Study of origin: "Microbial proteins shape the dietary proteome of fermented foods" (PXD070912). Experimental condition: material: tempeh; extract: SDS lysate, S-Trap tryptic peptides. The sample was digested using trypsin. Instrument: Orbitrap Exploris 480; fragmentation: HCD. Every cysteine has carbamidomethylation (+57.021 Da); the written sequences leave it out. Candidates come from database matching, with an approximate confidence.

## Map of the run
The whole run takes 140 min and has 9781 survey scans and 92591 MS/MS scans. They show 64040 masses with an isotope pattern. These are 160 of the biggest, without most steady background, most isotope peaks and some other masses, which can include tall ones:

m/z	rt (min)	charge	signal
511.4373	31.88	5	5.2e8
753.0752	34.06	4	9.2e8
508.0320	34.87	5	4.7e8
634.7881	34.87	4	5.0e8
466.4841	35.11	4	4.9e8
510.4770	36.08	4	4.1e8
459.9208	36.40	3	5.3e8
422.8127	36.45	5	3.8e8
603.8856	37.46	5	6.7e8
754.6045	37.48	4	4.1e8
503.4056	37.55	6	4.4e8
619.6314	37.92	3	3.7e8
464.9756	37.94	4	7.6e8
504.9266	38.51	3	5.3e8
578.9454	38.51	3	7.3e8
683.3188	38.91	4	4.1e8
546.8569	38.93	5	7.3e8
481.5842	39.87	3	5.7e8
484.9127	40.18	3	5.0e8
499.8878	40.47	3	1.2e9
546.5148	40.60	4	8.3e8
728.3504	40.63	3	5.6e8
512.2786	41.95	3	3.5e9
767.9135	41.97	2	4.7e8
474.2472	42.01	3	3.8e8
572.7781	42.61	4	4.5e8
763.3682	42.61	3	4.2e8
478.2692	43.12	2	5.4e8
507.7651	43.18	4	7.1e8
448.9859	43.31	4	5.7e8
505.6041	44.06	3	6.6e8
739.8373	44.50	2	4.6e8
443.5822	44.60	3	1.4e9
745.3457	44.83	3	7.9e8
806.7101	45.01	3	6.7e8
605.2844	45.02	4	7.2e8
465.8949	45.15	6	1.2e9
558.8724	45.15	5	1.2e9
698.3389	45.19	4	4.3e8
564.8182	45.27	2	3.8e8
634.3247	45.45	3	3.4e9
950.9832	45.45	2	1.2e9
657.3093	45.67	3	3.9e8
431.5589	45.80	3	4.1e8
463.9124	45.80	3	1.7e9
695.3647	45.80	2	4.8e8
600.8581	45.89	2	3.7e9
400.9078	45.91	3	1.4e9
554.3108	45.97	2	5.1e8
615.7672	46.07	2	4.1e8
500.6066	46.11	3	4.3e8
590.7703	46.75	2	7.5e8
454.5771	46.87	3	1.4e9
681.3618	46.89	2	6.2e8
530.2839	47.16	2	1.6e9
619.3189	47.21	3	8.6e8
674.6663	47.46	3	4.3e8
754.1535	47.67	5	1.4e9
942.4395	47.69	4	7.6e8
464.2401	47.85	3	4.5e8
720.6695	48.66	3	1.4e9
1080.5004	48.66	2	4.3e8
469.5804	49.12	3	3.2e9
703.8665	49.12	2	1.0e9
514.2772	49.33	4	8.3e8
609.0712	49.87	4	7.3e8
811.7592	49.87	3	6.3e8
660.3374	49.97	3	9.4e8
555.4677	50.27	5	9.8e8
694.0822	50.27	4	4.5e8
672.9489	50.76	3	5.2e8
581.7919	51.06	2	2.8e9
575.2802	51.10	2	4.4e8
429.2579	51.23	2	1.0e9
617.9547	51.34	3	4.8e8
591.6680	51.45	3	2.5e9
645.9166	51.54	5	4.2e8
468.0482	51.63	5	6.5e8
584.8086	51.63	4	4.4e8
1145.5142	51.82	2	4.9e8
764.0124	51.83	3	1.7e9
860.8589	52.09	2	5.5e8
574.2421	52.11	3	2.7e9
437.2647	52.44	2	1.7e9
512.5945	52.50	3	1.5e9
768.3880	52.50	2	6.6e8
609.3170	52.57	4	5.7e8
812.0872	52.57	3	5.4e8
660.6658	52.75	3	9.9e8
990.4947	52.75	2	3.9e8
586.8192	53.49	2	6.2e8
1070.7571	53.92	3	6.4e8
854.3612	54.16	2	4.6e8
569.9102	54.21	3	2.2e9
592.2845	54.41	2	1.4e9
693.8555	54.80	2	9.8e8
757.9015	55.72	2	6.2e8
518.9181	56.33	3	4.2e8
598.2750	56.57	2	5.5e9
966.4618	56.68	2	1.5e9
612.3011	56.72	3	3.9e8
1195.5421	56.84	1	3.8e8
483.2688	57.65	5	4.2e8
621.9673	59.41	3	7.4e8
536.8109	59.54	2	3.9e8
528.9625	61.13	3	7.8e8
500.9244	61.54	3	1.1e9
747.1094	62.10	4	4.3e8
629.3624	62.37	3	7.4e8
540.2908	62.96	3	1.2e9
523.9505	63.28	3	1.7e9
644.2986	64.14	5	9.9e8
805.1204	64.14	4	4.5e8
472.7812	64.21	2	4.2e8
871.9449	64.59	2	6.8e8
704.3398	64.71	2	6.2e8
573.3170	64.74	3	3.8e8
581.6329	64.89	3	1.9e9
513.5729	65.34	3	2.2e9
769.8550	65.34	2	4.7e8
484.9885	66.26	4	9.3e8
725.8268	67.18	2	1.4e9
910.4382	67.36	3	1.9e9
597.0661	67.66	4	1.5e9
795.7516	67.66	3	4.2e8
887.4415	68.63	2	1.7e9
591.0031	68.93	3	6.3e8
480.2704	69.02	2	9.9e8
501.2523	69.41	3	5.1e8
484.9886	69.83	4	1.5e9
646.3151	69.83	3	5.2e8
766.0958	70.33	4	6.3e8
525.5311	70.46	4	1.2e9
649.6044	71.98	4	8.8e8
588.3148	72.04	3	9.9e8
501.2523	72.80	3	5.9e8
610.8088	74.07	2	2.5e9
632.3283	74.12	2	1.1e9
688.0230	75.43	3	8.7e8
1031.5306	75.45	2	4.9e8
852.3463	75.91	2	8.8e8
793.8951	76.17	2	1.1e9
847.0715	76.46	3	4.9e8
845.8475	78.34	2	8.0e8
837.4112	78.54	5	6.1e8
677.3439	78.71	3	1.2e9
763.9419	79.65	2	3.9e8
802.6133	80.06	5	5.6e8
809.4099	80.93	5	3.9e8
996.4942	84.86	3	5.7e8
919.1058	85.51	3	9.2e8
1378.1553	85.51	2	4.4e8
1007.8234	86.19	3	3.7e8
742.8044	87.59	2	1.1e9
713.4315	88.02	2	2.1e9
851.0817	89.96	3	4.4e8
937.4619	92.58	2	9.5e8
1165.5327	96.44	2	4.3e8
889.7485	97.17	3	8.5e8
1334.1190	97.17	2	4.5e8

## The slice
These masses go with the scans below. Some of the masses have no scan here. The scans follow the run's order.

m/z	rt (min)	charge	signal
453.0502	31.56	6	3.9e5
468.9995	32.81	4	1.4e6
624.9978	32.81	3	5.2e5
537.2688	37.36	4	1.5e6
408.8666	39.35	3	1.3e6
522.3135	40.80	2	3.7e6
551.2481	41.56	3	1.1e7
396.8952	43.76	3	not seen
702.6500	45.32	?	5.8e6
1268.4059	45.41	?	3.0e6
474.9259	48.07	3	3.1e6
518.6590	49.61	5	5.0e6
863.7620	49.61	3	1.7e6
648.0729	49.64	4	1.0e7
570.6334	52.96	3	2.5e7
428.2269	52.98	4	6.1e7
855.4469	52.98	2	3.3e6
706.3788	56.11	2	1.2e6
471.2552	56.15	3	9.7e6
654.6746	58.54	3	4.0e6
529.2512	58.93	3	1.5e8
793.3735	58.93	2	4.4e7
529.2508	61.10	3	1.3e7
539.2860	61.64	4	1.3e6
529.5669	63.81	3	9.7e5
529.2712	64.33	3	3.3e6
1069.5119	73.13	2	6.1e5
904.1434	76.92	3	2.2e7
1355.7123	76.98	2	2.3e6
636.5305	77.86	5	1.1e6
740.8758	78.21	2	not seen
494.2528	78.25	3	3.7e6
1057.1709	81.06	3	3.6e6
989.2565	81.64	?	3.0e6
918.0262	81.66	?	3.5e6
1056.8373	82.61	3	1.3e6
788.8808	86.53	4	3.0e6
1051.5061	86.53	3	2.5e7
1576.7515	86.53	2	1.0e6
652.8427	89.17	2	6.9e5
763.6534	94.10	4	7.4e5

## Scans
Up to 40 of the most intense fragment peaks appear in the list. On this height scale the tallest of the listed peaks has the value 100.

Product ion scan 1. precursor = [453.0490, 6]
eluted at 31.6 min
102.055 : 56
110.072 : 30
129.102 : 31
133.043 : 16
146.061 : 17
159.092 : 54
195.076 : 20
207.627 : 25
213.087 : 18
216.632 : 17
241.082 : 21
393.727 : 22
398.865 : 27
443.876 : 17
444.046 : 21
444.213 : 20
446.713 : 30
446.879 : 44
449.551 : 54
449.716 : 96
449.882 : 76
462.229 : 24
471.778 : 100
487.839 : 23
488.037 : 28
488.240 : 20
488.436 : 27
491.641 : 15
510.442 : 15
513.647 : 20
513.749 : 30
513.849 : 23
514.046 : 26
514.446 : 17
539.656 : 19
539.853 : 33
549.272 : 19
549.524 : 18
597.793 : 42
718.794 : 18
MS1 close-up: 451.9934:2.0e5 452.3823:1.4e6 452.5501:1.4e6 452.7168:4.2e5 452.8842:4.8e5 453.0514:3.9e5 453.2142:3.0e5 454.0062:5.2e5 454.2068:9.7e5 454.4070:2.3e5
Annotation: nothing assigned
Match: unassigned

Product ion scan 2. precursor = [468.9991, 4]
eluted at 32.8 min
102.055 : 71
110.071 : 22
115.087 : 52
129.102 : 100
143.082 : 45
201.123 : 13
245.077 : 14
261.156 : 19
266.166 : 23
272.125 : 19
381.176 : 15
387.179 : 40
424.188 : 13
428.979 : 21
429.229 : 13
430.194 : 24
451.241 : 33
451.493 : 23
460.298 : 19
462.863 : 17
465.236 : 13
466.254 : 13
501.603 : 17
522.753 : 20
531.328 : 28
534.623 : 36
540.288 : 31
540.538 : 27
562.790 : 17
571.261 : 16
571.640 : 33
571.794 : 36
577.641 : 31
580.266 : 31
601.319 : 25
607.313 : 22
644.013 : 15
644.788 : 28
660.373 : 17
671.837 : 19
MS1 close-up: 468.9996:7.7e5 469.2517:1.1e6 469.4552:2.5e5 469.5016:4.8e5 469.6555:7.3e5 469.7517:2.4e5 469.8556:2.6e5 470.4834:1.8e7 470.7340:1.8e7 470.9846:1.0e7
Annotation: 261.156 (y2 +NK), 531.328 (y5 +AAK), 266.166 (y5++), 660.373 (y6 +E), 501.603 (y14+++), 534.623 (y15+++ +V), 577.641 (y16+++ +E), 601.319 (y17+++ +A), 451.241 (y17++++), 143.082 (b2 +AA), 272.125 (b3 +E), 571.794 (b11++), 607.313 (b12++ +A), 671.837 (b13++ +E), 129.102 (y1-H2O), 562.790 (b11-H2O++), 115.087 (a2), 102.055 (imm. E), 451.493 (y17++++ iso1)
Match: AAEVKDRAAETAEAAKNK
Estimated probability: 90%

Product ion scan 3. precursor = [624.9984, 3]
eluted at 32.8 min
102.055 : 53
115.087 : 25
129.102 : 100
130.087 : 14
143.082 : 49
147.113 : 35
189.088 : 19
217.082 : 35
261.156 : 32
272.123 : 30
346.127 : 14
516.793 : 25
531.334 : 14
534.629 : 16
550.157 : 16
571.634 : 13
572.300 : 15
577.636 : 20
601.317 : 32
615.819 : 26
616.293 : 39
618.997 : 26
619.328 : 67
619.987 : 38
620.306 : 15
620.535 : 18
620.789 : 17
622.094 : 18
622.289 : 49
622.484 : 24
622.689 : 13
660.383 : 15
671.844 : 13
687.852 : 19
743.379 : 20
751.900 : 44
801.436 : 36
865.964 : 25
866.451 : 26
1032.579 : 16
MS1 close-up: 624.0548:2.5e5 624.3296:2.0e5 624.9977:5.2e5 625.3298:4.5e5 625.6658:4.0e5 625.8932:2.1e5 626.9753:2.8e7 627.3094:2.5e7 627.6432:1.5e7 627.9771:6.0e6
The same neutral mass as scan 2, at another charge and at about the same time. Shared peaks include scan 2's b2, b3, y2, y15+++, y16+++ and y17+++.
Annotation: 147.113 (y1 +K), 261.156 (y2 +N), 687.852 (y13++), 751.900 (y14++ +K), 801.436 (y15++ +V), 534.629 (y15+++), 865.964 (y16++ +E), 577.636 (y16+++), 601.317 (y17+++ +A), 143.082 (b2 +AA), 272.123 (b3 +E), 129.102 (y1-H2O), 130.087 (y1-NH3), 743.379 (y14-NH3++), 115.087 (a2), 618.997 (precursor-H2O+++), 619.328 (precursor-NH3+++), 102.055 (imm. E)
Match: AAEVKDRAAETAEAAKNK
Estimated probability: 90%

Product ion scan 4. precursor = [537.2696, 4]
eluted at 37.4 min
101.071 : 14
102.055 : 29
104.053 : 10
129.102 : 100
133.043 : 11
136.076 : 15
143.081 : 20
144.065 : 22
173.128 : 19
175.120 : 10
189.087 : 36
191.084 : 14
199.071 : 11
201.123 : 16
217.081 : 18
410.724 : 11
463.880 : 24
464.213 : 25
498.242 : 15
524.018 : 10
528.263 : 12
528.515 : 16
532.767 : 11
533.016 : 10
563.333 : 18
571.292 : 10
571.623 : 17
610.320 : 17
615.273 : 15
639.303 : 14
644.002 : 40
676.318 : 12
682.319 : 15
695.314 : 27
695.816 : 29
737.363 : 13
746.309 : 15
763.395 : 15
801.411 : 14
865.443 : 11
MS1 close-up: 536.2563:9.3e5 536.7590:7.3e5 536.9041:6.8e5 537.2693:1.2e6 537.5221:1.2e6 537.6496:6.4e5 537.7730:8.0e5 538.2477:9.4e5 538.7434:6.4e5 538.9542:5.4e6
Annotation: 737.363 (y13++), 865.443 (y15++ +QK), 610.320 (y16+++ +V), 644.002 (y17+++ +T), 217.081 (b2 +DT), 801.411 (b8), 129.102 (y1-H2O), 201.123 (y2-NH3), 199.071 (b2-H2O), 189.087 (a2), 532.767 (precursor-H2O++++), 533.016 (precursor-NH3++++), 101.071 (imm. Q), 102.055 (imm. E), 136.076 (imm. Y)
Match: DTTVQKAGEYKDYTAEKAK
Estimated probability: 90%

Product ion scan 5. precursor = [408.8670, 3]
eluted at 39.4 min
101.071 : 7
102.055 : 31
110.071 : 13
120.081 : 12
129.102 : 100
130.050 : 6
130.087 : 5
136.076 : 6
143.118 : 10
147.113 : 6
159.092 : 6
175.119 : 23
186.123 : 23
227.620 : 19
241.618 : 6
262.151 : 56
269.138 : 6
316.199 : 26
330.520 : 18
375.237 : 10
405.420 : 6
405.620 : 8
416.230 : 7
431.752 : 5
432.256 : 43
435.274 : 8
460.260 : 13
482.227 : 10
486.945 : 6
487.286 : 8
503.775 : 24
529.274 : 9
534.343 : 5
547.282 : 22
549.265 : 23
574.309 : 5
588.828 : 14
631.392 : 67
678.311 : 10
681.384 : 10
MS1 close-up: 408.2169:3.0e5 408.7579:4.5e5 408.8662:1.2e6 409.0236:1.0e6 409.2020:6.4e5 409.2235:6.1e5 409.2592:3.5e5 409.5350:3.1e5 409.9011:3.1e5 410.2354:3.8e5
Annotation: 175.119 (y1 +R), 262.151 (y2 +S), 375.237 (y3 +L), 432.256 (y4 +G), 547.282 (y5 +D), 549.265 (b5), 678.311 (b6 +E), 482.227 (b9++ +DGL), 529.274 (y5-H2O), 416.230 (b4-H2O), 102.055 (imm. E), 120.081 (imm. F)
Match: KFGTDEDGLSR
Estimated probability: 99%

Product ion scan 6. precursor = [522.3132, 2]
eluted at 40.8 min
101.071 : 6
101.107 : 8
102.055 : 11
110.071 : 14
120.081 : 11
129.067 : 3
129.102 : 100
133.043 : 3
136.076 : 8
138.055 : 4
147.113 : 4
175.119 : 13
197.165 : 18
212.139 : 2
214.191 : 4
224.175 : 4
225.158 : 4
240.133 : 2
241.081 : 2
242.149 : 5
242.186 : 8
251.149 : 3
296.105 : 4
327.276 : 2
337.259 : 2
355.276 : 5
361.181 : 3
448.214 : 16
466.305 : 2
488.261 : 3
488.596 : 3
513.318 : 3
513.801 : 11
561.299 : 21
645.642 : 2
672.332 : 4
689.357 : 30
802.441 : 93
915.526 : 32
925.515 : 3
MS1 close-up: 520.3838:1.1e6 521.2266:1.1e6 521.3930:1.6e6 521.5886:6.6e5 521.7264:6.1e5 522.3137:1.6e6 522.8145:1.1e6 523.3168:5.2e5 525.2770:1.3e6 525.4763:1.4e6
Annotation: 175.119 (y1 +R), 361.181 (y3 +GE), 448.214 (y4 +S), 561.299 (y5 +I), 689.357 (y6 +Q), 802.441 (y7 +L), 915.526 (y8 +I), 242.186 (b2 +KI), 672.332 (y6-NH3), 224.175 (b2-H2O), 225.158 (b2-NH3), 337.259 (b3-H2O), 466.305 (b4-NH3), 101.107 (a1), 214.191 (a2), 327.276 (a3), 513.801 (precursor-NH3++), 242.149 (int(LQ)), 101.071 (imm. Q), 102.055 (imm. E)
Match: KILQISGER
Estimated probability: 99%

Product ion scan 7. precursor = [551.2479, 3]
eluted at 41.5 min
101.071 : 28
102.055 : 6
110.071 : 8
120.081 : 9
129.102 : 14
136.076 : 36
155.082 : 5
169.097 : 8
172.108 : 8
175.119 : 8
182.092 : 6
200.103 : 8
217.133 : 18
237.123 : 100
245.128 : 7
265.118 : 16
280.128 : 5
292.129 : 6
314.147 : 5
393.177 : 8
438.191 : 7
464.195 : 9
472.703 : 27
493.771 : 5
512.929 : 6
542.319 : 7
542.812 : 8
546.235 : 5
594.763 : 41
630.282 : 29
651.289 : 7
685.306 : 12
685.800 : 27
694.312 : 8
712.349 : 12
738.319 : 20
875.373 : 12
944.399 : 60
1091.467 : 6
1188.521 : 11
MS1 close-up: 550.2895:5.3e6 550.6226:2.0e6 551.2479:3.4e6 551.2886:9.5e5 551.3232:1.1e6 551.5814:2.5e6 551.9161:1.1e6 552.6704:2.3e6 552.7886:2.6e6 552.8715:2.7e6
Annotation: 129.102 (y1-H2O), 102.055 (a1), 101.071 (imm. Q), 136.076 (imm. Y)
Match: ETKMGEYSDYATQK at M+1
Estimated probability: 60%

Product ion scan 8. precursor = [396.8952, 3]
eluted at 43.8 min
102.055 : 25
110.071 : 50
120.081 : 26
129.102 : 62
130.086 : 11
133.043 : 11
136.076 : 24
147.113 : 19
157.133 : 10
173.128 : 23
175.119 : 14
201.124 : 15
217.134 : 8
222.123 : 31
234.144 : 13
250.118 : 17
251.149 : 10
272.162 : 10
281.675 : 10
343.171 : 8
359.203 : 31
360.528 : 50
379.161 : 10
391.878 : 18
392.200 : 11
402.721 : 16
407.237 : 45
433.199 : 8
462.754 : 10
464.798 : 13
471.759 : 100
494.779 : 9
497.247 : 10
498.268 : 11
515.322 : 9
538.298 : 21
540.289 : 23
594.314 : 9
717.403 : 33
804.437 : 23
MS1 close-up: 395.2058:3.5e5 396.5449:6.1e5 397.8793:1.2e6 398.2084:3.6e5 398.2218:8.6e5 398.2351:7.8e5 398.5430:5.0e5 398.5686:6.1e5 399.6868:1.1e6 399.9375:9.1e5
Annotation: 147.113 (y1 +K), 717.403 (y6), 359.203 (y6++), 804.437 (y7 +S), 402.721 (y7++), 494.779 (y9++ +AL), 538.298 (y10++ +S), 201.124 (b2 +LS), 272.162 (b3 +A), 129.102 (y1-H2O), 130.086 (y1-NH3), 173.128 (a2), 136.076 (imm. Y)
Match: LSALSPGRYPK
Estimated probability: 99%

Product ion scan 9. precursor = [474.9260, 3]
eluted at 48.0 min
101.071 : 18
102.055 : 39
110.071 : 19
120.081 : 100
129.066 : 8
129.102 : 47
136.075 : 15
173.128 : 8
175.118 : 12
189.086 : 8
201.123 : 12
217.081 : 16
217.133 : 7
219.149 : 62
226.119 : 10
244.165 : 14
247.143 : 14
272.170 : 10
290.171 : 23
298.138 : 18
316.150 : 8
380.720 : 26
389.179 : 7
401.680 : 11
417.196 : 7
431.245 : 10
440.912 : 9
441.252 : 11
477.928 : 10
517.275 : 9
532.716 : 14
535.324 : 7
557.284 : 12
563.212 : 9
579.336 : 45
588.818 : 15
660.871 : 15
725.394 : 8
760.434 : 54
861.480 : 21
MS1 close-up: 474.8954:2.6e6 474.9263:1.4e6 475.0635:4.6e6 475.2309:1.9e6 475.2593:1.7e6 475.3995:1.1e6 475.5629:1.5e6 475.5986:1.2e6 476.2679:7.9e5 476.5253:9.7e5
Annotation: 244.165 (y2 +PK), 535.324 (y4 +YK), 760.434 (y6 +PQ), 380.720 (y6++), 861.480 (y7 +T), 431.245 (y7++), 588.818 (y10++ +DTV), 247.143 (b2 +FV), 129.102 (y1-H2O), 219.149 (a2), 173.128 (int(TV-CO)), 189.086 (int(DT-CO)), 201.123 (int(TV)), 217.081 (int(DT)), 226.119 (int(PQ)), 298.138 (int(VDT-H2O)), 316.150 (int(VDT)), 389.179 (int(PQY)), 417.196 (int(DTVT)), 517.275 (int(PQYK)), 101.071 (imm. Q), 120.081 (imm. F), 136.075 (imm. Y)
Match: FVDTVTPQYKPK
Estimated probability: 90%

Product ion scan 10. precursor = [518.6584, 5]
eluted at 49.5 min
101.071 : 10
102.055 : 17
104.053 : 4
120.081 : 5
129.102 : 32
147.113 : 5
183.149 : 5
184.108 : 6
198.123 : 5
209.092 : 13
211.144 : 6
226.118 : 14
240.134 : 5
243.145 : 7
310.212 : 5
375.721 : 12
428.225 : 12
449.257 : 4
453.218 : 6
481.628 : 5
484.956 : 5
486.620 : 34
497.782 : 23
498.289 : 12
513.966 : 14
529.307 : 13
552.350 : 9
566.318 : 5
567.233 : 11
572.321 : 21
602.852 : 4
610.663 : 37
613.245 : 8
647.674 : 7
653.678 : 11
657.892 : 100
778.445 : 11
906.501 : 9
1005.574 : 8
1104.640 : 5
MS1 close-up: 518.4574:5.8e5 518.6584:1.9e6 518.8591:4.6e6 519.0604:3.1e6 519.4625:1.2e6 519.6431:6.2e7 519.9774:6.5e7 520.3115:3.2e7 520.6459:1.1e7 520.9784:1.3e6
Annotation: 375.721 (y6++), 449.257 (y7++ +F), 497.782 (y8++ +P), 602.852 (y10++ +PI), 486.620 (y12+++ +PR), 529.307 (y13+++ +Q), 572.321 (y14+++ +E), 610.663 (y15+++ +D), 653.678 (y16+++ +E), 240.134 (b2-H2O), 613.245 (b5-H2O), 102.055 (a1), 101.071 (imm. Q), 120.081 (imm. F)
Match: EKEEDEDEQPRPIPFPRPQPR
Estimated probability: 90%

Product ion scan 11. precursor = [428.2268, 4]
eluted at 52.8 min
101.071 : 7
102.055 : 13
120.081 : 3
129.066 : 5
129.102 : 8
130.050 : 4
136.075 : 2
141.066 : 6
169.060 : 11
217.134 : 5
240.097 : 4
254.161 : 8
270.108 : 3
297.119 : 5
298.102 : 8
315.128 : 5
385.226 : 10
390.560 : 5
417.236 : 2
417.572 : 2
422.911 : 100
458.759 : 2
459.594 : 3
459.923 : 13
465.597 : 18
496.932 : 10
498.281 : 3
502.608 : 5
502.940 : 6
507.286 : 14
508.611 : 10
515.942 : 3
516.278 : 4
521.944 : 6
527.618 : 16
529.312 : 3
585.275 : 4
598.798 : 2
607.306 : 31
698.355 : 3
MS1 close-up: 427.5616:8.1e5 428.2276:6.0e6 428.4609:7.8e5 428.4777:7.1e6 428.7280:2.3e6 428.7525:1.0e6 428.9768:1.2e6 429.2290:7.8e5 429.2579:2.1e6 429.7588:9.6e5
Annotation: 385.226 (y6++), 458.759 (y7++ +F), 507.286 (y8++ +P), 390.560 (y9+++ +R), 422.911 (y10+++ +P), 465.597 (y11+++ +Q), 508.611 (y12+++ +E), 527.618 (y13+++ +G), 254.161 (y2-H2O), 169.060 (b2-H2O), 298.102 (b3-H2O), 102.055 (a1), 297.119 (int(GEQ-H2O)), 315.128 (int(GEQ)), 498.281 (int(PRPF)), 101.071 (imm. Q), 120.081 (imm. F)
Match: EGEQPRPFPFPRPR
Estimated probability: 99%

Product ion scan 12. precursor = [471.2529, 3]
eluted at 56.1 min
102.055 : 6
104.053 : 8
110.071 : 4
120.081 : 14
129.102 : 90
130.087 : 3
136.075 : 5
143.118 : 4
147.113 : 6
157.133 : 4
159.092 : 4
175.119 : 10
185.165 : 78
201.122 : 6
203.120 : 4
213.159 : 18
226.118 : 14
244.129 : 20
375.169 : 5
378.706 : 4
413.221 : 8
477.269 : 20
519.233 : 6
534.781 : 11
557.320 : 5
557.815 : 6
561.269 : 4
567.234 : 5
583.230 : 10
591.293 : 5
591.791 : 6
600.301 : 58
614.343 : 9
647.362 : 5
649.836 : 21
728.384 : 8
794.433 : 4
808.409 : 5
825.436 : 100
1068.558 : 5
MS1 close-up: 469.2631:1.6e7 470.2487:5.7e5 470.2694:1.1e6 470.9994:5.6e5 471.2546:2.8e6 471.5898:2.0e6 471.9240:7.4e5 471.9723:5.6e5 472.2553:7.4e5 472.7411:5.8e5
Annotation: 175.119 (y1 +R), 557.320 (y4 +PVW), 614.343 (y5 +G), 728.384 (y6 +N), 825.436 (y7 +P), 413.221 (y7++), 477.269 (y8++ +K), 1068.558 (y9 +D), 534.781 (y9++), 600.301 (y10++ +M), 649.836 (y11++ +V), 213.159 (b2 +LV), 808.409 (y7-NH3), 591.293 (y10-H2O++), 591.791 (y10-NH3++), 185.165 (a2), 244.129 (int(DK)), 375.169 (int(MDK)), 104.053 (imm. M), 159.092 (imm. W)
Match: LVMDKPNGPVWR
Estimated probability: 99%

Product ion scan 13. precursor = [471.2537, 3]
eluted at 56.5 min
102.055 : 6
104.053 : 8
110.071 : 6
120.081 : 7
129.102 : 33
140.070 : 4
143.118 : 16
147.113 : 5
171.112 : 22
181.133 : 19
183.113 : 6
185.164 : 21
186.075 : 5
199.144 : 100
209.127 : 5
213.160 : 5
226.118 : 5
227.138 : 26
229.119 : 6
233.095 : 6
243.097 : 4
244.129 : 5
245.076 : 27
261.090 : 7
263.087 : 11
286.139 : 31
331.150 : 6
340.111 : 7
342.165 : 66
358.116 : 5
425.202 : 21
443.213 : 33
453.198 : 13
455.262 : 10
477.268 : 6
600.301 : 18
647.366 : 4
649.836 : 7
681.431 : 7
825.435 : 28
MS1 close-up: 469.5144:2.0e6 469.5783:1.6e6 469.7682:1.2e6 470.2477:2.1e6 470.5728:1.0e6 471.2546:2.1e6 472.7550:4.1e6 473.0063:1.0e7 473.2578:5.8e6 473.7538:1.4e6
Same precursor as scan 12 and at about the same time. Recurring here: that scan's b2, y7, y8++, y10++ and y11++.
Annotation: 825.435 (y7), 477.268 (y8++ +K), 600.301 (y10++ +MD), 649.836 (y11++ +V), 213.160 (b2 +LV), 185.164 (a2), 104.053 (imm. M)
Match: LVMDKPNGPVWR
Estimated probability: 70%

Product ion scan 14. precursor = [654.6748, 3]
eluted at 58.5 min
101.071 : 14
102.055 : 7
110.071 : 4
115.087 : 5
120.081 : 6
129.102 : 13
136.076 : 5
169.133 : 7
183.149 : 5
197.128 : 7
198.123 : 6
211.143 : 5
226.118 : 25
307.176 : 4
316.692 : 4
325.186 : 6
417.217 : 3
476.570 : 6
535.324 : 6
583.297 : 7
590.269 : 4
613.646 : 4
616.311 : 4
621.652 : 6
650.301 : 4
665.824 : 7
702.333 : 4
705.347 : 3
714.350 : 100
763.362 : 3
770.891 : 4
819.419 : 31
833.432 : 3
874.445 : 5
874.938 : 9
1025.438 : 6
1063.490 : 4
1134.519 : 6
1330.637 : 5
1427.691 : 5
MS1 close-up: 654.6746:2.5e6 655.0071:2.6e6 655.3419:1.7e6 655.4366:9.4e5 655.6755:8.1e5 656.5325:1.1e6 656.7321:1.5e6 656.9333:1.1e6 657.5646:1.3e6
Annotation: 833.432 (y6), 417.217 (y6++), 1063.490 (y8 +DD), 1134.519 (y9 +A), 1330.637 (y11 +PV), 665.824 (y11++), 1427.691 (y12 +P), 714.350 (y12++), 770.891 (y13++ +L), 819.419 (y14++ +P), 621.652 (y16+++ +PQ), 197.128 (b2 +VP), 325.186 (b3 +Q), 535.324 (b5 +PL), 129.102 (y1-H2O), 705.347 (y12-H2O++), 874.445 (y15-H2O++), 874.938 (y15-NH3++), 307.176 (b3-H2O), 169.133 (a2), 183.149 (int(PL-CO)), 198.123 (int(PQ-CO)), 211.143 (int(PL)), 226.118 (int(PQ)), 101.071 (imm. Q), 102.055 (imm. E)
Match: VPQPLPPVADDCEQLRK
Estimated probability: 99%

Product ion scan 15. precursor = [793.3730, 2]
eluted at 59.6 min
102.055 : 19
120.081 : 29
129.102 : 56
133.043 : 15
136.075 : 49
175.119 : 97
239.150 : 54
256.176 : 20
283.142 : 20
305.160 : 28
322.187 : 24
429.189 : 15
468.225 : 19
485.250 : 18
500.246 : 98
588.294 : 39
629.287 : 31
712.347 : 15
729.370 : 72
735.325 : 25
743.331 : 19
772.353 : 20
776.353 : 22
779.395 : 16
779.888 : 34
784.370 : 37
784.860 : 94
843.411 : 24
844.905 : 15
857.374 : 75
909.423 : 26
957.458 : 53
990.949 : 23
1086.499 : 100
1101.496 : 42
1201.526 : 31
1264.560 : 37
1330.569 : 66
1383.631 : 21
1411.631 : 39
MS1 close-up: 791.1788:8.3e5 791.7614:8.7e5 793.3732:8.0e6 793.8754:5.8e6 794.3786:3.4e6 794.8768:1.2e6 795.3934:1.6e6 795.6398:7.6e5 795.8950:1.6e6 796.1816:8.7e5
Annotation: 175.119 (y1 +R), 322.187 (y2 +F), 485.250 (y3 +Y), 729.370 (y5 +PF), 843.411 (y6 +N), 957.458 (y7 +N), 1086.499 (y8 +E), 1201.526 (y9 +D), 1330.569 (y10 +E), 256.176 (b2 +VR), 500.246 (b4 +ED), 629.287 (b5 +E), 743.331 (b6 +N), 857.374 (b7 +N), 429.189 (b7++), 1101.496 (b9 +PF), 1264.560 (b10 +Y), 1411.631 (b11 +F), 305.160 (y2-NH3), 468.225 (y3-NH3), 712.347 (y5-NH3), 735.325 (y11-NH3++), 239.150 (b2-NH3), 1383.631 (a11), 784.370 (precursor-H2O++), 784.860 (precursor-NH3++), 102.055 (imm. E), 120.081 (imm. F), 136.075 (imm. Y)
Match: VREDENNPFYFR
Estimated probability: 99%

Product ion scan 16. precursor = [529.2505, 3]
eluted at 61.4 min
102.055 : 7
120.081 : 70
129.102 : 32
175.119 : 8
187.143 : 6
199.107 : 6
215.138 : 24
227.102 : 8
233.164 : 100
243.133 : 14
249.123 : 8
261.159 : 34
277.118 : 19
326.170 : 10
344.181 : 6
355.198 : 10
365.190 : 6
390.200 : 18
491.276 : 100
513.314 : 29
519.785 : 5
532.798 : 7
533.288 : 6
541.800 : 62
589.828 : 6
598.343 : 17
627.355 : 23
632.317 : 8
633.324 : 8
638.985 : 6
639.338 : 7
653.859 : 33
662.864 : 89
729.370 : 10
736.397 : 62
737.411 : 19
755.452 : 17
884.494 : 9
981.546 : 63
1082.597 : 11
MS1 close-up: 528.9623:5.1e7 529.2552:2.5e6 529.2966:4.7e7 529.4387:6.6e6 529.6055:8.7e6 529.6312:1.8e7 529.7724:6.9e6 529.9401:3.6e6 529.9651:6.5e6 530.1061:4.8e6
Annotation: 175.119 (y1 +R), 243.133 (y3++ +YF), 632.317 (y4 +F), 729.370 (y5 +P), 365.190 (y5++), 120.081 (b2-NH3++), 102.055 (imm. E)
Match: VREDENNPFYFR
Estimated probability: 90%
Likely interfering peptide: LFEITPEKNPQLR, charge 3, m/z 528.96; its peaks: 261.159 (b2), 390.200 (b3), 513.314 (y4), 627.355 (y5), 755.452 (y6), 884.494 (y7), 981.546 (y8), 1082.597 (y9)

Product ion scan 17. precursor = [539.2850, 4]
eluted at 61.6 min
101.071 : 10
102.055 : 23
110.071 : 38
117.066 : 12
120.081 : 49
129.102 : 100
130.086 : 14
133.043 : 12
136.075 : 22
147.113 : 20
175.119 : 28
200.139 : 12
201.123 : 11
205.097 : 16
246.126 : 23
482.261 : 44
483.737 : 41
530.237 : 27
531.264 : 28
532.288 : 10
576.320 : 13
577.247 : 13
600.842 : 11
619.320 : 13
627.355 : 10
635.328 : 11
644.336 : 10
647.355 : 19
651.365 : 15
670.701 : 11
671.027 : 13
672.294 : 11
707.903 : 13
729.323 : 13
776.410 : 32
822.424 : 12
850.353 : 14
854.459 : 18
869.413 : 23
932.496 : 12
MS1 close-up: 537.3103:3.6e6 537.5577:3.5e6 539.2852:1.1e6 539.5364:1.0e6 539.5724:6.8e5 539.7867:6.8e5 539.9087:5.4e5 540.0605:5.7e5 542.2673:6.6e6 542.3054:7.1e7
Annotation: 147.113 (y1 +K), 576.320 (y6), 647.355 (y7 +A), 627.355 (y12++), 854.459 (y16++), 670.701 (y19+++ +SSK), 129.102 (y1-H2O), 130.086 (y1-NH3), 117.066 (a2), 102.055 (imm. E), 110.071 (imm. H)
Match: GSSSKPDELHDIIKAGAMGLK
Estimated probability: 90%

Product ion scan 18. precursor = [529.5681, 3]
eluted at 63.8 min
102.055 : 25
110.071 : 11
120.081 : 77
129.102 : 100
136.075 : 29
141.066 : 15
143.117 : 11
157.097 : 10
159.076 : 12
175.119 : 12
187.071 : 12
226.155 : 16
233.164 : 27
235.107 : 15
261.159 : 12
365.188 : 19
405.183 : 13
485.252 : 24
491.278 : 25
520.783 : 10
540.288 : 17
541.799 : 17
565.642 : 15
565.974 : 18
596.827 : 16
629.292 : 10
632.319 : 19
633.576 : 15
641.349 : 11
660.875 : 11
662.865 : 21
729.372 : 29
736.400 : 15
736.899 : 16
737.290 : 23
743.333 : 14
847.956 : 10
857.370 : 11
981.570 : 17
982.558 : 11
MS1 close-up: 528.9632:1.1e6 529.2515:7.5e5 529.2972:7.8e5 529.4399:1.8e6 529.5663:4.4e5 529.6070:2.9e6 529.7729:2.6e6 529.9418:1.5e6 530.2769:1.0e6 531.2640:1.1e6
Annotation: nothing assigned
Match: none found
Some peaks fit a peptide that may have been co-isolated: VREDENNPFYFR, charge 3, m/z 529.25; its peaks: 175.119 (y1), 485.252 (y3), 629.292 (b5), 632.319 (y4), 729.372 (y5), 743.333 (b6), 857.370 (b7)

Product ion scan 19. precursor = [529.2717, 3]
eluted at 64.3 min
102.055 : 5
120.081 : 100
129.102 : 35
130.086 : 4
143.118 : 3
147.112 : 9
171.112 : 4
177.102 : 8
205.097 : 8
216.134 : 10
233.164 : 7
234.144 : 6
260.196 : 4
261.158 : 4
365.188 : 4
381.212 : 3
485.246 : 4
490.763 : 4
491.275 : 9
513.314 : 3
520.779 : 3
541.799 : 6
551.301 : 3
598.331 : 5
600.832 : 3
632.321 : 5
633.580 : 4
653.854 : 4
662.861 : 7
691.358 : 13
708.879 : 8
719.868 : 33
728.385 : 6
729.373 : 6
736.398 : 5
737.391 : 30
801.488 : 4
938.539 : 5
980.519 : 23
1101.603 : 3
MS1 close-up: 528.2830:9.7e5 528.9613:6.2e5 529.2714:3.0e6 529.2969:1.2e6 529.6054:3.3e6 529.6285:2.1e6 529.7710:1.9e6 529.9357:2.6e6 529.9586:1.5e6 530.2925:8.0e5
Annotation: 147.112 (y1 +K), 234.144 (y2 +S), 381.212 (y3 +F), 980.519 (y8), 490.763 (y8++), 598.331 (y10++ +SK), 691.358 (y12++ +GE), 719.868 (y13++ +G), 205.097 (b2 +FG), 129.102 (y1-H2O), 130.086 (y1-NH3), 216.134 (y2-H2O), 737.391 (y6-H2O), 177.102 (a2), 233.164 (int(IF-CO)), 261.158 (int(IF)), 102.055 (imm. E), 120.081 (imm. F)
Match: FGGESKPQFNIFSK
Estimated probability: 99%

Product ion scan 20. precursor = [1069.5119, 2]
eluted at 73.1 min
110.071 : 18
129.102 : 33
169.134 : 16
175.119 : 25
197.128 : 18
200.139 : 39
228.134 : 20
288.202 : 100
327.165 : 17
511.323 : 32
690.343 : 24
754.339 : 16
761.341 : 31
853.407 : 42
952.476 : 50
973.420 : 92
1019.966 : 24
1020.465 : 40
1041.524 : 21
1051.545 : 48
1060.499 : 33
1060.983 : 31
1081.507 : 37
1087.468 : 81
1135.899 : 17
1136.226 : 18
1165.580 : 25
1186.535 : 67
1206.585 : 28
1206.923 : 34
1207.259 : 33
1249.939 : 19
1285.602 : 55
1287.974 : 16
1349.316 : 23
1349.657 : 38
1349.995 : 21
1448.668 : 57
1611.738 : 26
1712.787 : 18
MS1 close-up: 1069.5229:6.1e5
Annotation: 175.119 (y1 +R), 288.202 (y2 +L), 761.341 (y6), 973.420 (y8 +PD), 1087.468 (y9 +N), 1186.535 (y10 +V), 1285.602 (y11 +V), 1448.668 (y12 +Y), 1611.738 (y13 +Y), 1712.787 (y14 +T), 1019.966 (y18++), 197.128 (b2 +VP), 690.343 (b7), 853.407 (b8 +Y), 952.476 (b9 +V), 1051.545 (b10 +V), 1165.580 (b11 +N), 169.134 (a2), 1060.499 (precursor-H2O++), 1060.983 (precursor-NH3++), 327.165 (int(PAGT)), 1020.465 (y18++ iso1)
Match: VPAGTTYYVVNPDNDEN[Deamidated]LR
Estimated probability: 90%
Not ruled out: VPAGTTYYVVNPDN[Deamidated]DENLR [5%]

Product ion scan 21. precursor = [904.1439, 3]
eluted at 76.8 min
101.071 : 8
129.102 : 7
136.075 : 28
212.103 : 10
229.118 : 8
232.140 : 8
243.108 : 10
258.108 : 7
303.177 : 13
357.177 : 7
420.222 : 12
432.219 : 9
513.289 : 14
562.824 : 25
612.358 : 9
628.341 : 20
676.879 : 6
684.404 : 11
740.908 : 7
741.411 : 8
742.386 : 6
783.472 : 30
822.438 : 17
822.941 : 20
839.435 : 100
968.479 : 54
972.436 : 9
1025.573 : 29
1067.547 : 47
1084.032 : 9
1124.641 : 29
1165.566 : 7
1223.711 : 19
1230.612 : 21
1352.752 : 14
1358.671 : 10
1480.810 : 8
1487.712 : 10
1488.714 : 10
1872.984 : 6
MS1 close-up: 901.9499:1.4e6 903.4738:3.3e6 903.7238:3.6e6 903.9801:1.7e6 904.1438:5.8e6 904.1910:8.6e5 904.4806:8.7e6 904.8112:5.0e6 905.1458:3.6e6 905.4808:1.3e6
Annotation: 232.140 (y2 +GR), 303.177 (y3 +A), 432.219 (y4 +E), 628.341 (y6 +PV), 742.386 (y7 +N), 839.435 (y8 +P), 420.222 (y8++), 968.479 (y9 +E), 1067.547 (y10 +V), 1230.612 (y11 +Y), 1358.671 (y12 +Q), 1487.712 (y13 +E), 684.404 (b6), 783.472 (b7 +V), 1025.573 (b10 +GGQ), 513.289 (b10++), 1124.641 (b11 +V), 562.824 (b11++), 1223.711 (b12 +V), 612.358 (b12++), 1352.752 (b13 +E), 676.879 (b13++), 1480.810 (b14 +Q), 740.908 (b14++), 822.438 (b15++ +Y), 212.103 (int(PN)), 229.118 (int(VE)), 243.108 (int(GGQ)), 258.108 (int(EQ)), 357.177 (int(VEQ)), 101.071 (imm. Q), 136.075 (imm. Y), 741.411 (b14++ iso1), 822.941 (b15++ iso1), 1488.714 (y13 iso1)
Match: RIITEAVGGQVVEQYVEPNPVEAGR
Estimated probability: 99%

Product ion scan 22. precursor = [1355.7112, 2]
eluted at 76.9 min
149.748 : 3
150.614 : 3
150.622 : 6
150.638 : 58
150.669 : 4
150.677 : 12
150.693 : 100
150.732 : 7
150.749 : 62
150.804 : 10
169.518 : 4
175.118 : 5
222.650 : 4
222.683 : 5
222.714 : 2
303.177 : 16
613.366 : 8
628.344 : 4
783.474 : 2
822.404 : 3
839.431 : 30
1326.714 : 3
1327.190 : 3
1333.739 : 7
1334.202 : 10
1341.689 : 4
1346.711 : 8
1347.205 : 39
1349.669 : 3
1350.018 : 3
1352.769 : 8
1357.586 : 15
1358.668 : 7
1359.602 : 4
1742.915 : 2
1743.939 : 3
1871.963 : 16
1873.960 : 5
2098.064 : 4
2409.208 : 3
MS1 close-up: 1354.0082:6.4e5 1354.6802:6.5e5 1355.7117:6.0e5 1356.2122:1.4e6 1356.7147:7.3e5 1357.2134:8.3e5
Same neutral mass as scan 21, in a different charge state and at about the same time. The peaks in common include scan 21's b7, b13, y3, y6, y8 and y12.
Annotation: 175.118 (y1 +R), 303.177 (y3 +AG), 628.344 (y6 +PVE), 839.431 (y8 +PN), 1358.668 (y12), 2098.064 (y20), 613.366 (b5), 783.474 (b7 +AV), 1352.769 (b13), 1742.915 (b16 +QYV), 1871.963 (b17 +E), 822.404 (y8-NH3), 1346.711 (precursor-H2O++), 1347.205 (precursor-NH3++)
Match: RIITEAVGGQVVEQYVEPNPVEAGR
Estimated probability: 90%

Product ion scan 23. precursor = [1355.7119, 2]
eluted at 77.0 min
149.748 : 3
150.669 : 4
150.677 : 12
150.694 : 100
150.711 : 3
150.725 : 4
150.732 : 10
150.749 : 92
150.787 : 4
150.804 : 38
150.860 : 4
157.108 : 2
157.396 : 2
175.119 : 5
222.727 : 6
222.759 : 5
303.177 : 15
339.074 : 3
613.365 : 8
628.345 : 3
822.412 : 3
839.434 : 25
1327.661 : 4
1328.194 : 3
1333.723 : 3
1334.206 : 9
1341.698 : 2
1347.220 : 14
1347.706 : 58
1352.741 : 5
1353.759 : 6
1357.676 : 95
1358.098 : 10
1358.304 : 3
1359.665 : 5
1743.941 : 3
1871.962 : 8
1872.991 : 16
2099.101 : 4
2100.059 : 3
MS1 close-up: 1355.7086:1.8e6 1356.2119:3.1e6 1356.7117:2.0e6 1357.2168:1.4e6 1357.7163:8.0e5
Same neutral mass as scan 21, at another charge and at about the same time. The peaks in common include that scan's b13, y3, y6 and y8.
Annotation: 175.119 (y1 +R), 303.177 (y3 +AG), 628.345 (y6 +PVE), 839.434 (y8 +PN), 613.365 (b5), 1352.741 (b13), 1871.962 (b17), 157.108 (y1-H2O), 822.412 (y8-NH3)
Match: RIITEAVGGQVVEQYVEPNPVEAGR
Estimated probability: 90%

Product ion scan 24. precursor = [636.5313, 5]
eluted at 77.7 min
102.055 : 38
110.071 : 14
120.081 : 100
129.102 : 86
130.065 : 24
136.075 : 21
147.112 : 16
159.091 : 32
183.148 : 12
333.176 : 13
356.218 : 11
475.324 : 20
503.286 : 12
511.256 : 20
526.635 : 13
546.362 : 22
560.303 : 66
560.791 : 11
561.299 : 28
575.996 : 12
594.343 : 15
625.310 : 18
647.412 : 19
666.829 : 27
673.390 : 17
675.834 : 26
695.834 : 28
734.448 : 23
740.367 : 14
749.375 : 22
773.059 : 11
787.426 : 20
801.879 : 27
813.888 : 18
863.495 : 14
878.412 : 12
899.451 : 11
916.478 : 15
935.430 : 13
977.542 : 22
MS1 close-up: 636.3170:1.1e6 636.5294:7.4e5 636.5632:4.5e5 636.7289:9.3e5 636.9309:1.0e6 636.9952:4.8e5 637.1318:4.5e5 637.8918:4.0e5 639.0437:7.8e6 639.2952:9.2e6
Annotation: 147.112 (y1 +K), 475.324 (y4 +VTK), 546.362 (y5 +A), 647.412 (y6 +T), 734.448 (y7 +S), 977.542 (y9 +GW), 594.343 (y11++ +PI), 773.059 (y20+++), 749.375 (b6), 695.834 (b11++), 801.879 (b13++ +PD), 878.412 (b22+++), 129.102 (y1-H2O), 560.791 (b9-H2O++), 102.055 (imm. E), 110.071 (imm. H), 120.081 (imm. F), 136.075 (imm. Y), 159.091 (imm. W)
Match: KLETYNIFEHDPDFKNPIGWSTAVTKK
Estimated probability: 90%
Likely interfering peptide: TNKPHESNIVETFEENLGGIGEK, charge 4, m/z 636.31; its peaks: 333.176 (y3), 503.286 (y5), 560.303 (y6), 673.390 (y7), 787.426 (y8), 916.478 (y9)

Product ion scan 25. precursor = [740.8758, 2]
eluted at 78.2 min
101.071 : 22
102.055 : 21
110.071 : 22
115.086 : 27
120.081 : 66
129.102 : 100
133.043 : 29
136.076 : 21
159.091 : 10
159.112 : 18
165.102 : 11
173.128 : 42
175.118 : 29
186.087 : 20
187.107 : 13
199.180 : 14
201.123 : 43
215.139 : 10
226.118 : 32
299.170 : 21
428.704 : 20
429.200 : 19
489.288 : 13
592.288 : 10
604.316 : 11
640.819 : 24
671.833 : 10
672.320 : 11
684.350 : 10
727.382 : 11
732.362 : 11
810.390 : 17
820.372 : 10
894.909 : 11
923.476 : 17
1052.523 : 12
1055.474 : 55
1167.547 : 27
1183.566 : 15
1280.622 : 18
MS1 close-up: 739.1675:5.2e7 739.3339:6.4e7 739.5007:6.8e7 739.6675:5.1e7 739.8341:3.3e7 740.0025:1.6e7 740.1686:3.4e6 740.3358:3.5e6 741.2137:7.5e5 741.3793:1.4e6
Annotation: 810.390 (y6), 923.476 (y7 +L), 1052.523 (y8 +E), 1167.547 (y9 +D), 1280.622 (y10 +L), 640.819 (y10++), 201.123 (b2 +SL), 129.102 (y1-H2O), 173.128 (a2), 732.362 (precursor-NH3++), 102.055 (imm. E), 120.081 (imm. F), 133.043 (imm. C(cam))
Match: SLLDELCNFNKK
Estimated probability: 90%

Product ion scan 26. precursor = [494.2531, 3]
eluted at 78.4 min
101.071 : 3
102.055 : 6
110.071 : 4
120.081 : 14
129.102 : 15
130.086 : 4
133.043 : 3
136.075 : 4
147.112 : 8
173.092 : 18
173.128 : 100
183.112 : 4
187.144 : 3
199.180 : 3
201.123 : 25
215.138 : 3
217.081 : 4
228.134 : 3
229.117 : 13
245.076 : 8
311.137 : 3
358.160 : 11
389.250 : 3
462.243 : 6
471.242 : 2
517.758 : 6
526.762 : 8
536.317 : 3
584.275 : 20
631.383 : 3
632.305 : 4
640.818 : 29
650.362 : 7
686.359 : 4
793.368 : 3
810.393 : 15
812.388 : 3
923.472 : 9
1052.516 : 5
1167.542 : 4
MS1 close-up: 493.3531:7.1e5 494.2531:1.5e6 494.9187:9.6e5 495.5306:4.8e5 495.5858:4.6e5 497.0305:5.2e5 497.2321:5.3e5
Same neutral mass as scan 25, at another charge and at about the same time. The peaks in common include scan 25's b2, y6, y7, y8, y9 and y10++.
Annotation: 147.112 (y1 +K), 389.250 (y3 +NK), 536.317 (y4 +F), 650.362 (y5 +N), 810.393 (y6 +C), 923.472 (y7 +L), 462.243 (y7++), 1052.516 (y8 +E), 526.762 (y8++), 1167.542 (y9 +D), 584.275 (y9++), 640.818 (y10++ +L), 201.123 (b2 +SL), 129.102 (y1-H2O), 130.086 (y1-NH3), 793.368 (y6-NH3), 517.758 (y8-H2O++), 632.305 (y10-NH3++), 183.112 (b2-H2O), 173.128 (a2), 217.081 (int(DE-CO)), 229.117 (int(LD)), 245.076 (int(DE)), 358.160 (int(LDE)), 471.242 (int(LLDE)), 102.055 (imm. E), 120.081 (imm. F), 133.043 (imm. C(cam))
Match: SLLDELCNFNKK
Estimated probability: 99%

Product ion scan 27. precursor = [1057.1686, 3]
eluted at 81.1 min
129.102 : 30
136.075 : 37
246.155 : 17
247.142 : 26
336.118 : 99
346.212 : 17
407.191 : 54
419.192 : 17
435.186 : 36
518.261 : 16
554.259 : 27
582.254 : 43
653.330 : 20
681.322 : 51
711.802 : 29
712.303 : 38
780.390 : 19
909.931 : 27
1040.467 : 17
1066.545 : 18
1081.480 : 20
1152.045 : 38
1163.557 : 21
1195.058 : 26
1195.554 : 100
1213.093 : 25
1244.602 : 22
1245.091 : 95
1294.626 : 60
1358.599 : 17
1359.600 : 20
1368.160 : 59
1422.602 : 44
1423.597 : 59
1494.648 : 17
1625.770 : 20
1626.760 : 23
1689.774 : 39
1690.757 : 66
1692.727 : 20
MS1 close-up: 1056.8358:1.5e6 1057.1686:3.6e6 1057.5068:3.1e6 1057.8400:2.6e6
Annotation: 246.155 (y2 +AR), 1081.480 (y10), 1422.602 (y13 +PED), 711.802 (y13++), 1689.774 (y16 +PVA), 1152.045 (y22++), 1195.554 (y23++ +S), 1245.091 (y24++ +V), 1294.626 (y25++ +V), 1368.160 (y26++ +F), 336.118 (b3 +YGD), 435.186 (b4 +V), 582.254 (b5 +F), 681.322 (b6 +V), 780.390 (b7 +V), 1358.599 (y13-CH4SO), 1625.770 (y16-CH4SO), 1163.557 (y23-CH4SO++), 1213.093 (y24-CH4SO++), 407.191 (a4), 554.259 (a5), 653.330 (a6), 247.142 (int(VF)), 346.212 (int(VFV)), 419.192 (int(GDVF)), 136.075 (imm. Y), 712.303 (y13++ iso1), 1359.600 (y13-CH4SO iso1), 1423.597 (y13 iso1), 1626.760 (y16-CH4SO iso1)
Match: YGDVFVVSGDLAQ[Deamidated]KPVAPEDAAMM[Oxidation]QSAEAR
Estimated probability: 40%
Not ruled out: YGDVFVVSGDLAQ[Deamidated]KPVAPEDAAM[Oxidation]MQSAEAR [30%]

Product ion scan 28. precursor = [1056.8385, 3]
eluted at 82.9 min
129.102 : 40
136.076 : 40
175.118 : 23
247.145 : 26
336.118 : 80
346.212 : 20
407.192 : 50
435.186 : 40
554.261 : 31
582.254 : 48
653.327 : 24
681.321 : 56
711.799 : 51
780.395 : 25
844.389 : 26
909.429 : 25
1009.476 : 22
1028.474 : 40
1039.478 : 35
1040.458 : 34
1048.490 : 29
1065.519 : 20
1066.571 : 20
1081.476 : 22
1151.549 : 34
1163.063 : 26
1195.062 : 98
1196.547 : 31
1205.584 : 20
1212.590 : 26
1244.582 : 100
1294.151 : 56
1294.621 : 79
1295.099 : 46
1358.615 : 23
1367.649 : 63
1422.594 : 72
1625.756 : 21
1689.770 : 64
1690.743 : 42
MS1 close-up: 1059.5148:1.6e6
Annotation: 175.118 (y1 +R), 1081.476 (y10), 1422.594 (y13 +PED), 711.799 (y13++), 1689.770 (y16 +PVA), 909.429 (y17++ +K), 1065.519 (y20++ +LAQ), 1151.549 (y22++ +GD), 1195.062 (y23++ +S), 1244.582 (y24++ +V), 1294.151 (y25++ +V), 1367.649 (y26++ +F), 336.118 (b3 +YGD), 435.186 (b4 +V), 582.254 (b5 +F), 681.321 (b6 +V), 780.395 (b7 +V), 1039.478 (b10 +SGD), 1625.756 (y16-CH4SO), 1163.063 (y23-CH4SO++), 1212.590 (y24-CH4SO++), 1205.584 (b12-H2O), 407.192 (a4), 554.261 (a5), 653.327 (a6), 247.145 (int(VF)), 346.212 (int(VFV)), 136.076 (imm. Y)
Match: YGDVFVVSGDLAQKPVAPEDAAMM[Oxidation]QSAEAR
Estimated probability: 50%
Not ruled out: YGDVFVVSGDLAQKPVAPEDAAM[Oxidation]MQSAEAR [40%]

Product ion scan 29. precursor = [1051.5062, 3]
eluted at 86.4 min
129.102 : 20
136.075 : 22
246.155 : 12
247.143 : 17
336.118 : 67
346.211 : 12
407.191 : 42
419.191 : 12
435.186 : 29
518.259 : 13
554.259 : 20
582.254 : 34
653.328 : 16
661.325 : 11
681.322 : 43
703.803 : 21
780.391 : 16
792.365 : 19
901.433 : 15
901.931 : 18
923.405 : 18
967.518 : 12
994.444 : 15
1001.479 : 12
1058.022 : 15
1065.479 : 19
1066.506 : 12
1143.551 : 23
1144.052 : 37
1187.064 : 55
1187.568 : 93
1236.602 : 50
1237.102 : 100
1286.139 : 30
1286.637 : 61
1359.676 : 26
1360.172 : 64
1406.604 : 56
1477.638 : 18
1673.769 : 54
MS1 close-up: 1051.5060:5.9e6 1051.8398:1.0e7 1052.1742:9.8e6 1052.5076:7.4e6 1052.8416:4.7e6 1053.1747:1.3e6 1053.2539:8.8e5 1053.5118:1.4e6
Annotation: 246.155 (y2 +AR), 661.325 (y6), 792.365 (y7 +M), 923.405 (y8 +M), 994.444 (y9 +A), 1065.479 (y10 +A), 1406.604 (y13 +PED), 703.803 (y13++), 1477.638 (y14 +A), 1673.769 (y16 +PV), 901.433 (y17++ +K), 1143.551 (y22++), 1187.064 (y23++ +S), 1236.602 (y24++ +V), 1286.139 (y25++ +V), 336.118 (b3 +YGD), 435.186 (b4 +V), 582.254 (b5 +F), 681.322 (b6 +V), 780.391 (b7 +V), 407.191 (a4), 554.259 (a5), 653.328 (a6), 247.143 (int(VF)), 346.211 (int(VFV)), 419.191 (int(GDVF)), 136.075 (imm. Y), 901.931 (y17++ iso1), 1144.052 (y22++ iso1), 1187.568 (y23++ iso1), 1237.102 (y24++ iso1), 1286.637 (y25++ iso1)
Match: YGDVFVVSGDLAQKPVAPEDAAMMQSAEAR
Estimated probability: 99%

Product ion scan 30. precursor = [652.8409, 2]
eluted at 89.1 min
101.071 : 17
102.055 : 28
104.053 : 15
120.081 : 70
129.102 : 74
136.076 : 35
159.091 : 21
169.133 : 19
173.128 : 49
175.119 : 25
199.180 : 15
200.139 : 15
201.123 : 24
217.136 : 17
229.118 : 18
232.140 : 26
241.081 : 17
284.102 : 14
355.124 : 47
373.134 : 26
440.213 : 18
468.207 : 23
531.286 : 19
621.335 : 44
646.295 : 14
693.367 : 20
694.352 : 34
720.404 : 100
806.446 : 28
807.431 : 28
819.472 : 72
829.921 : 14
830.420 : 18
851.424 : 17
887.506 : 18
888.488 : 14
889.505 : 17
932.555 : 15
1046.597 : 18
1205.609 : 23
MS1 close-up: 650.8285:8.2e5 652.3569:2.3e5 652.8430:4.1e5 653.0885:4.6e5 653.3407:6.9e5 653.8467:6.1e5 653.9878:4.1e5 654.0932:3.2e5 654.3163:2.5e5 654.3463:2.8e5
Annotation: 175.119 (y1 +R), 621.335 (y5), 720.404 (y6 +V), 819.472 (y7 +V), 932.555 (y8 +L), 1046.597 (y9 +N), 373.134 (b3 +EEN), 241.081 (b2-H2O), 355.124 (b3-H2O), 468.207 (b4-H2O), 102.055 (a1), 201.123 (int(DL-CO)), 229.118 (int(DL)), 120.081 (imm. F)
Match: EENLVVFDLAR
Estimated probability: 90%

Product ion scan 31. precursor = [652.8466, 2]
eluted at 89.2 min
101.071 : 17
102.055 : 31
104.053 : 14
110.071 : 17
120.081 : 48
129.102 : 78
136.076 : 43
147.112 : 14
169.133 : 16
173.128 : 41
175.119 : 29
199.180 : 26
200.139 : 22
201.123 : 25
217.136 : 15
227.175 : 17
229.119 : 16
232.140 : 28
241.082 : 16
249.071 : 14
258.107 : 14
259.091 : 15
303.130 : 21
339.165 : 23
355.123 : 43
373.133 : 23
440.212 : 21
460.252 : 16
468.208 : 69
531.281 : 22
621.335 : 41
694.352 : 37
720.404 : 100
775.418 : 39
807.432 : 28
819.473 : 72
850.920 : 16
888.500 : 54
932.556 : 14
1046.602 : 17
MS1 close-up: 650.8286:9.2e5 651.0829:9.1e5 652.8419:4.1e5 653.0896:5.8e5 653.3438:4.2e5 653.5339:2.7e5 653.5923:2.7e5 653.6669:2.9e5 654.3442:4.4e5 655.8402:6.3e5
The same precursor as scan 30 and at about the same time. The peaks in common include scan 30's b3, y1, y5, y6, y7, y8 and y9.
Annotation: 175.119 (y1 +R), 621.335 (y5), 720.404 (y6 +V), 819.473 (y7 +V), 932.556 (y8 +L), 1046.602 (y9 +N), 259.091 (b2 +EE), 373.133 (b3 +N), 241.082 (b2-H2O), 355.123 (b3-H2O), 468.208 (b4-H2O), 102.055 (a1), 201.123 (int(DL-CO)), 229.119 (int(DL)), 120.081 (imm. F)
Match: EENLVVFDLAR
Estimated probability: 99%

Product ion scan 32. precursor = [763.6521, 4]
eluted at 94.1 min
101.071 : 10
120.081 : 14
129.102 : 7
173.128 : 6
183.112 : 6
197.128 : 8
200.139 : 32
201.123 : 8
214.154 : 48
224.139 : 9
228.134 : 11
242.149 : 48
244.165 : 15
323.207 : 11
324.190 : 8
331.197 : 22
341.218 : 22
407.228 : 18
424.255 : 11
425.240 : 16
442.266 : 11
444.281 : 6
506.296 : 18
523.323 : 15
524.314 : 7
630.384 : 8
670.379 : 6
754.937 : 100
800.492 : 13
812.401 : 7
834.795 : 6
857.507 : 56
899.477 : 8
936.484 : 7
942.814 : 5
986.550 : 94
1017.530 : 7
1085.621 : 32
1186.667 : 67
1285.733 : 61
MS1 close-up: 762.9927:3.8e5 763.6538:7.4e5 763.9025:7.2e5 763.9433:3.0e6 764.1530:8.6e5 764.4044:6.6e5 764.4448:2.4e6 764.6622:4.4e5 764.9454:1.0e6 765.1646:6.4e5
Annotation: 812.401 (y14++), 1017.530 (y18++), 899.477 (y26+++), 228.134 (b2 +NI), 200.139 (a2), 101.071 (imm. Q), 120.081 (imm. F)
Match: NIQGVAGLGHAPISLPNQLASHFGLQHQF
Estimated probability: 45%

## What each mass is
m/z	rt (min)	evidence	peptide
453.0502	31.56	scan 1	no label
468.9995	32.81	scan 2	AAEVKDRAAETAEAAKNK
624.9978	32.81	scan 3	AAEVKDRAAETAEAAKNK
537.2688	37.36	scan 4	DTTVQKAGEYKDYTAEKAK
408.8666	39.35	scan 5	KFGTDEDGLSR
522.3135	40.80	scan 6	KILQISGER
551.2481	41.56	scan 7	ETKMGEYSDYATQK at M+1 (uncertain)
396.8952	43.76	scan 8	LSALSPGRYPK
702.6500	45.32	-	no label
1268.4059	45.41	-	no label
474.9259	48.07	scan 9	FVDTVTPQYKPK
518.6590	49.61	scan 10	EKEEDEDEQPRPIPFPRPQPR
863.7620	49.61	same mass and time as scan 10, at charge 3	EKEEDEDEQPRPIPFPRPQPR
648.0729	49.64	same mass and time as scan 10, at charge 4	EKEEDEDEQPRPIPFPRPQPR
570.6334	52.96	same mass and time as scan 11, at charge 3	EGEQPRPFPFPRPR
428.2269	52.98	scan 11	EGEQPRPFPFPRPR
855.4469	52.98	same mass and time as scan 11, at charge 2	EGEQPRPFPFPRPR
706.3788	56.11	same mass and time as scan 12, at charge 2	LVMDKPNGPVWR
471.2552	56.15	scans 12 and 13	LVMDKPNGPVWR
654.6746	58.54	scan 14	VPQPLPPVADDCEQLRK
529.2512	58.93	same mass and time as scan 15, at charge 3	VREDENNPFYFR
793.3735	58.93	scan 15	VREDENNPFYFR
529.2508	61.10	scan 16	VREDENNPFYFR
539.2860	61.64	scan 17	GSSSKPDELHDIIKAGAMGLK
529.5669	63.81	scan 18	no label
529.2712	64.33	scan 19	FGGESKPQFNIFSK
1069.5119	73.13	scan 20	VPAGTTYYVVNPDNDEN[Deamidated]LR (site uncertain)
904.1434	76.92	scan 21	RIITEAVGGQVVEQYVEPNPVEAGR
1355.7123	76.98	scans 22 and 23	RIITEAVGGQVVEQYVEPNPVEAGR
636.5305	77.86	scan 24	KLETYNIFEHDPDFKNPIGWSTAVTKK
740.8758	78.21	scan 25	SLLDELCNFNKK
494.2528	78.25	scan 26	SLLDELCNFNKK
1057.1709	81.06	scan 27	YGDVFVVSGDLAQ[Deamidated]KPVAPEDAAMM[Oxidation]QSAEAR (only a guess)
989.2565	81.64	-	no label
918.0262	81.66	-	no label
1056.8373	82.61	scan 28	YGDVFVVSGDLAQKPVAPEDAAMM[Oxidation]QSAEAR (site uncertain)
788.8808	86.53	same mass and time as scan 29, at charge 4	YGDVFVVSGDLAQKPVAPEDAAMMQSAEAR
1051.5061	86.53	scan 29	YGDVFVVSGDLAQKPVAPEDAAMMQSAEAR
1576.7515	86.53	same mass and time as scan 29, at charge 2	YGDVFVVSGDLAQKPVAPEDAAMMQSAEAR
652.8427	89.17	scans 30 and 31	EENLVVFDLAR
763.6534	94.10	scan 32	NIQGVAGLGHAPISLPNQLASHFGLQHQF (only a guess)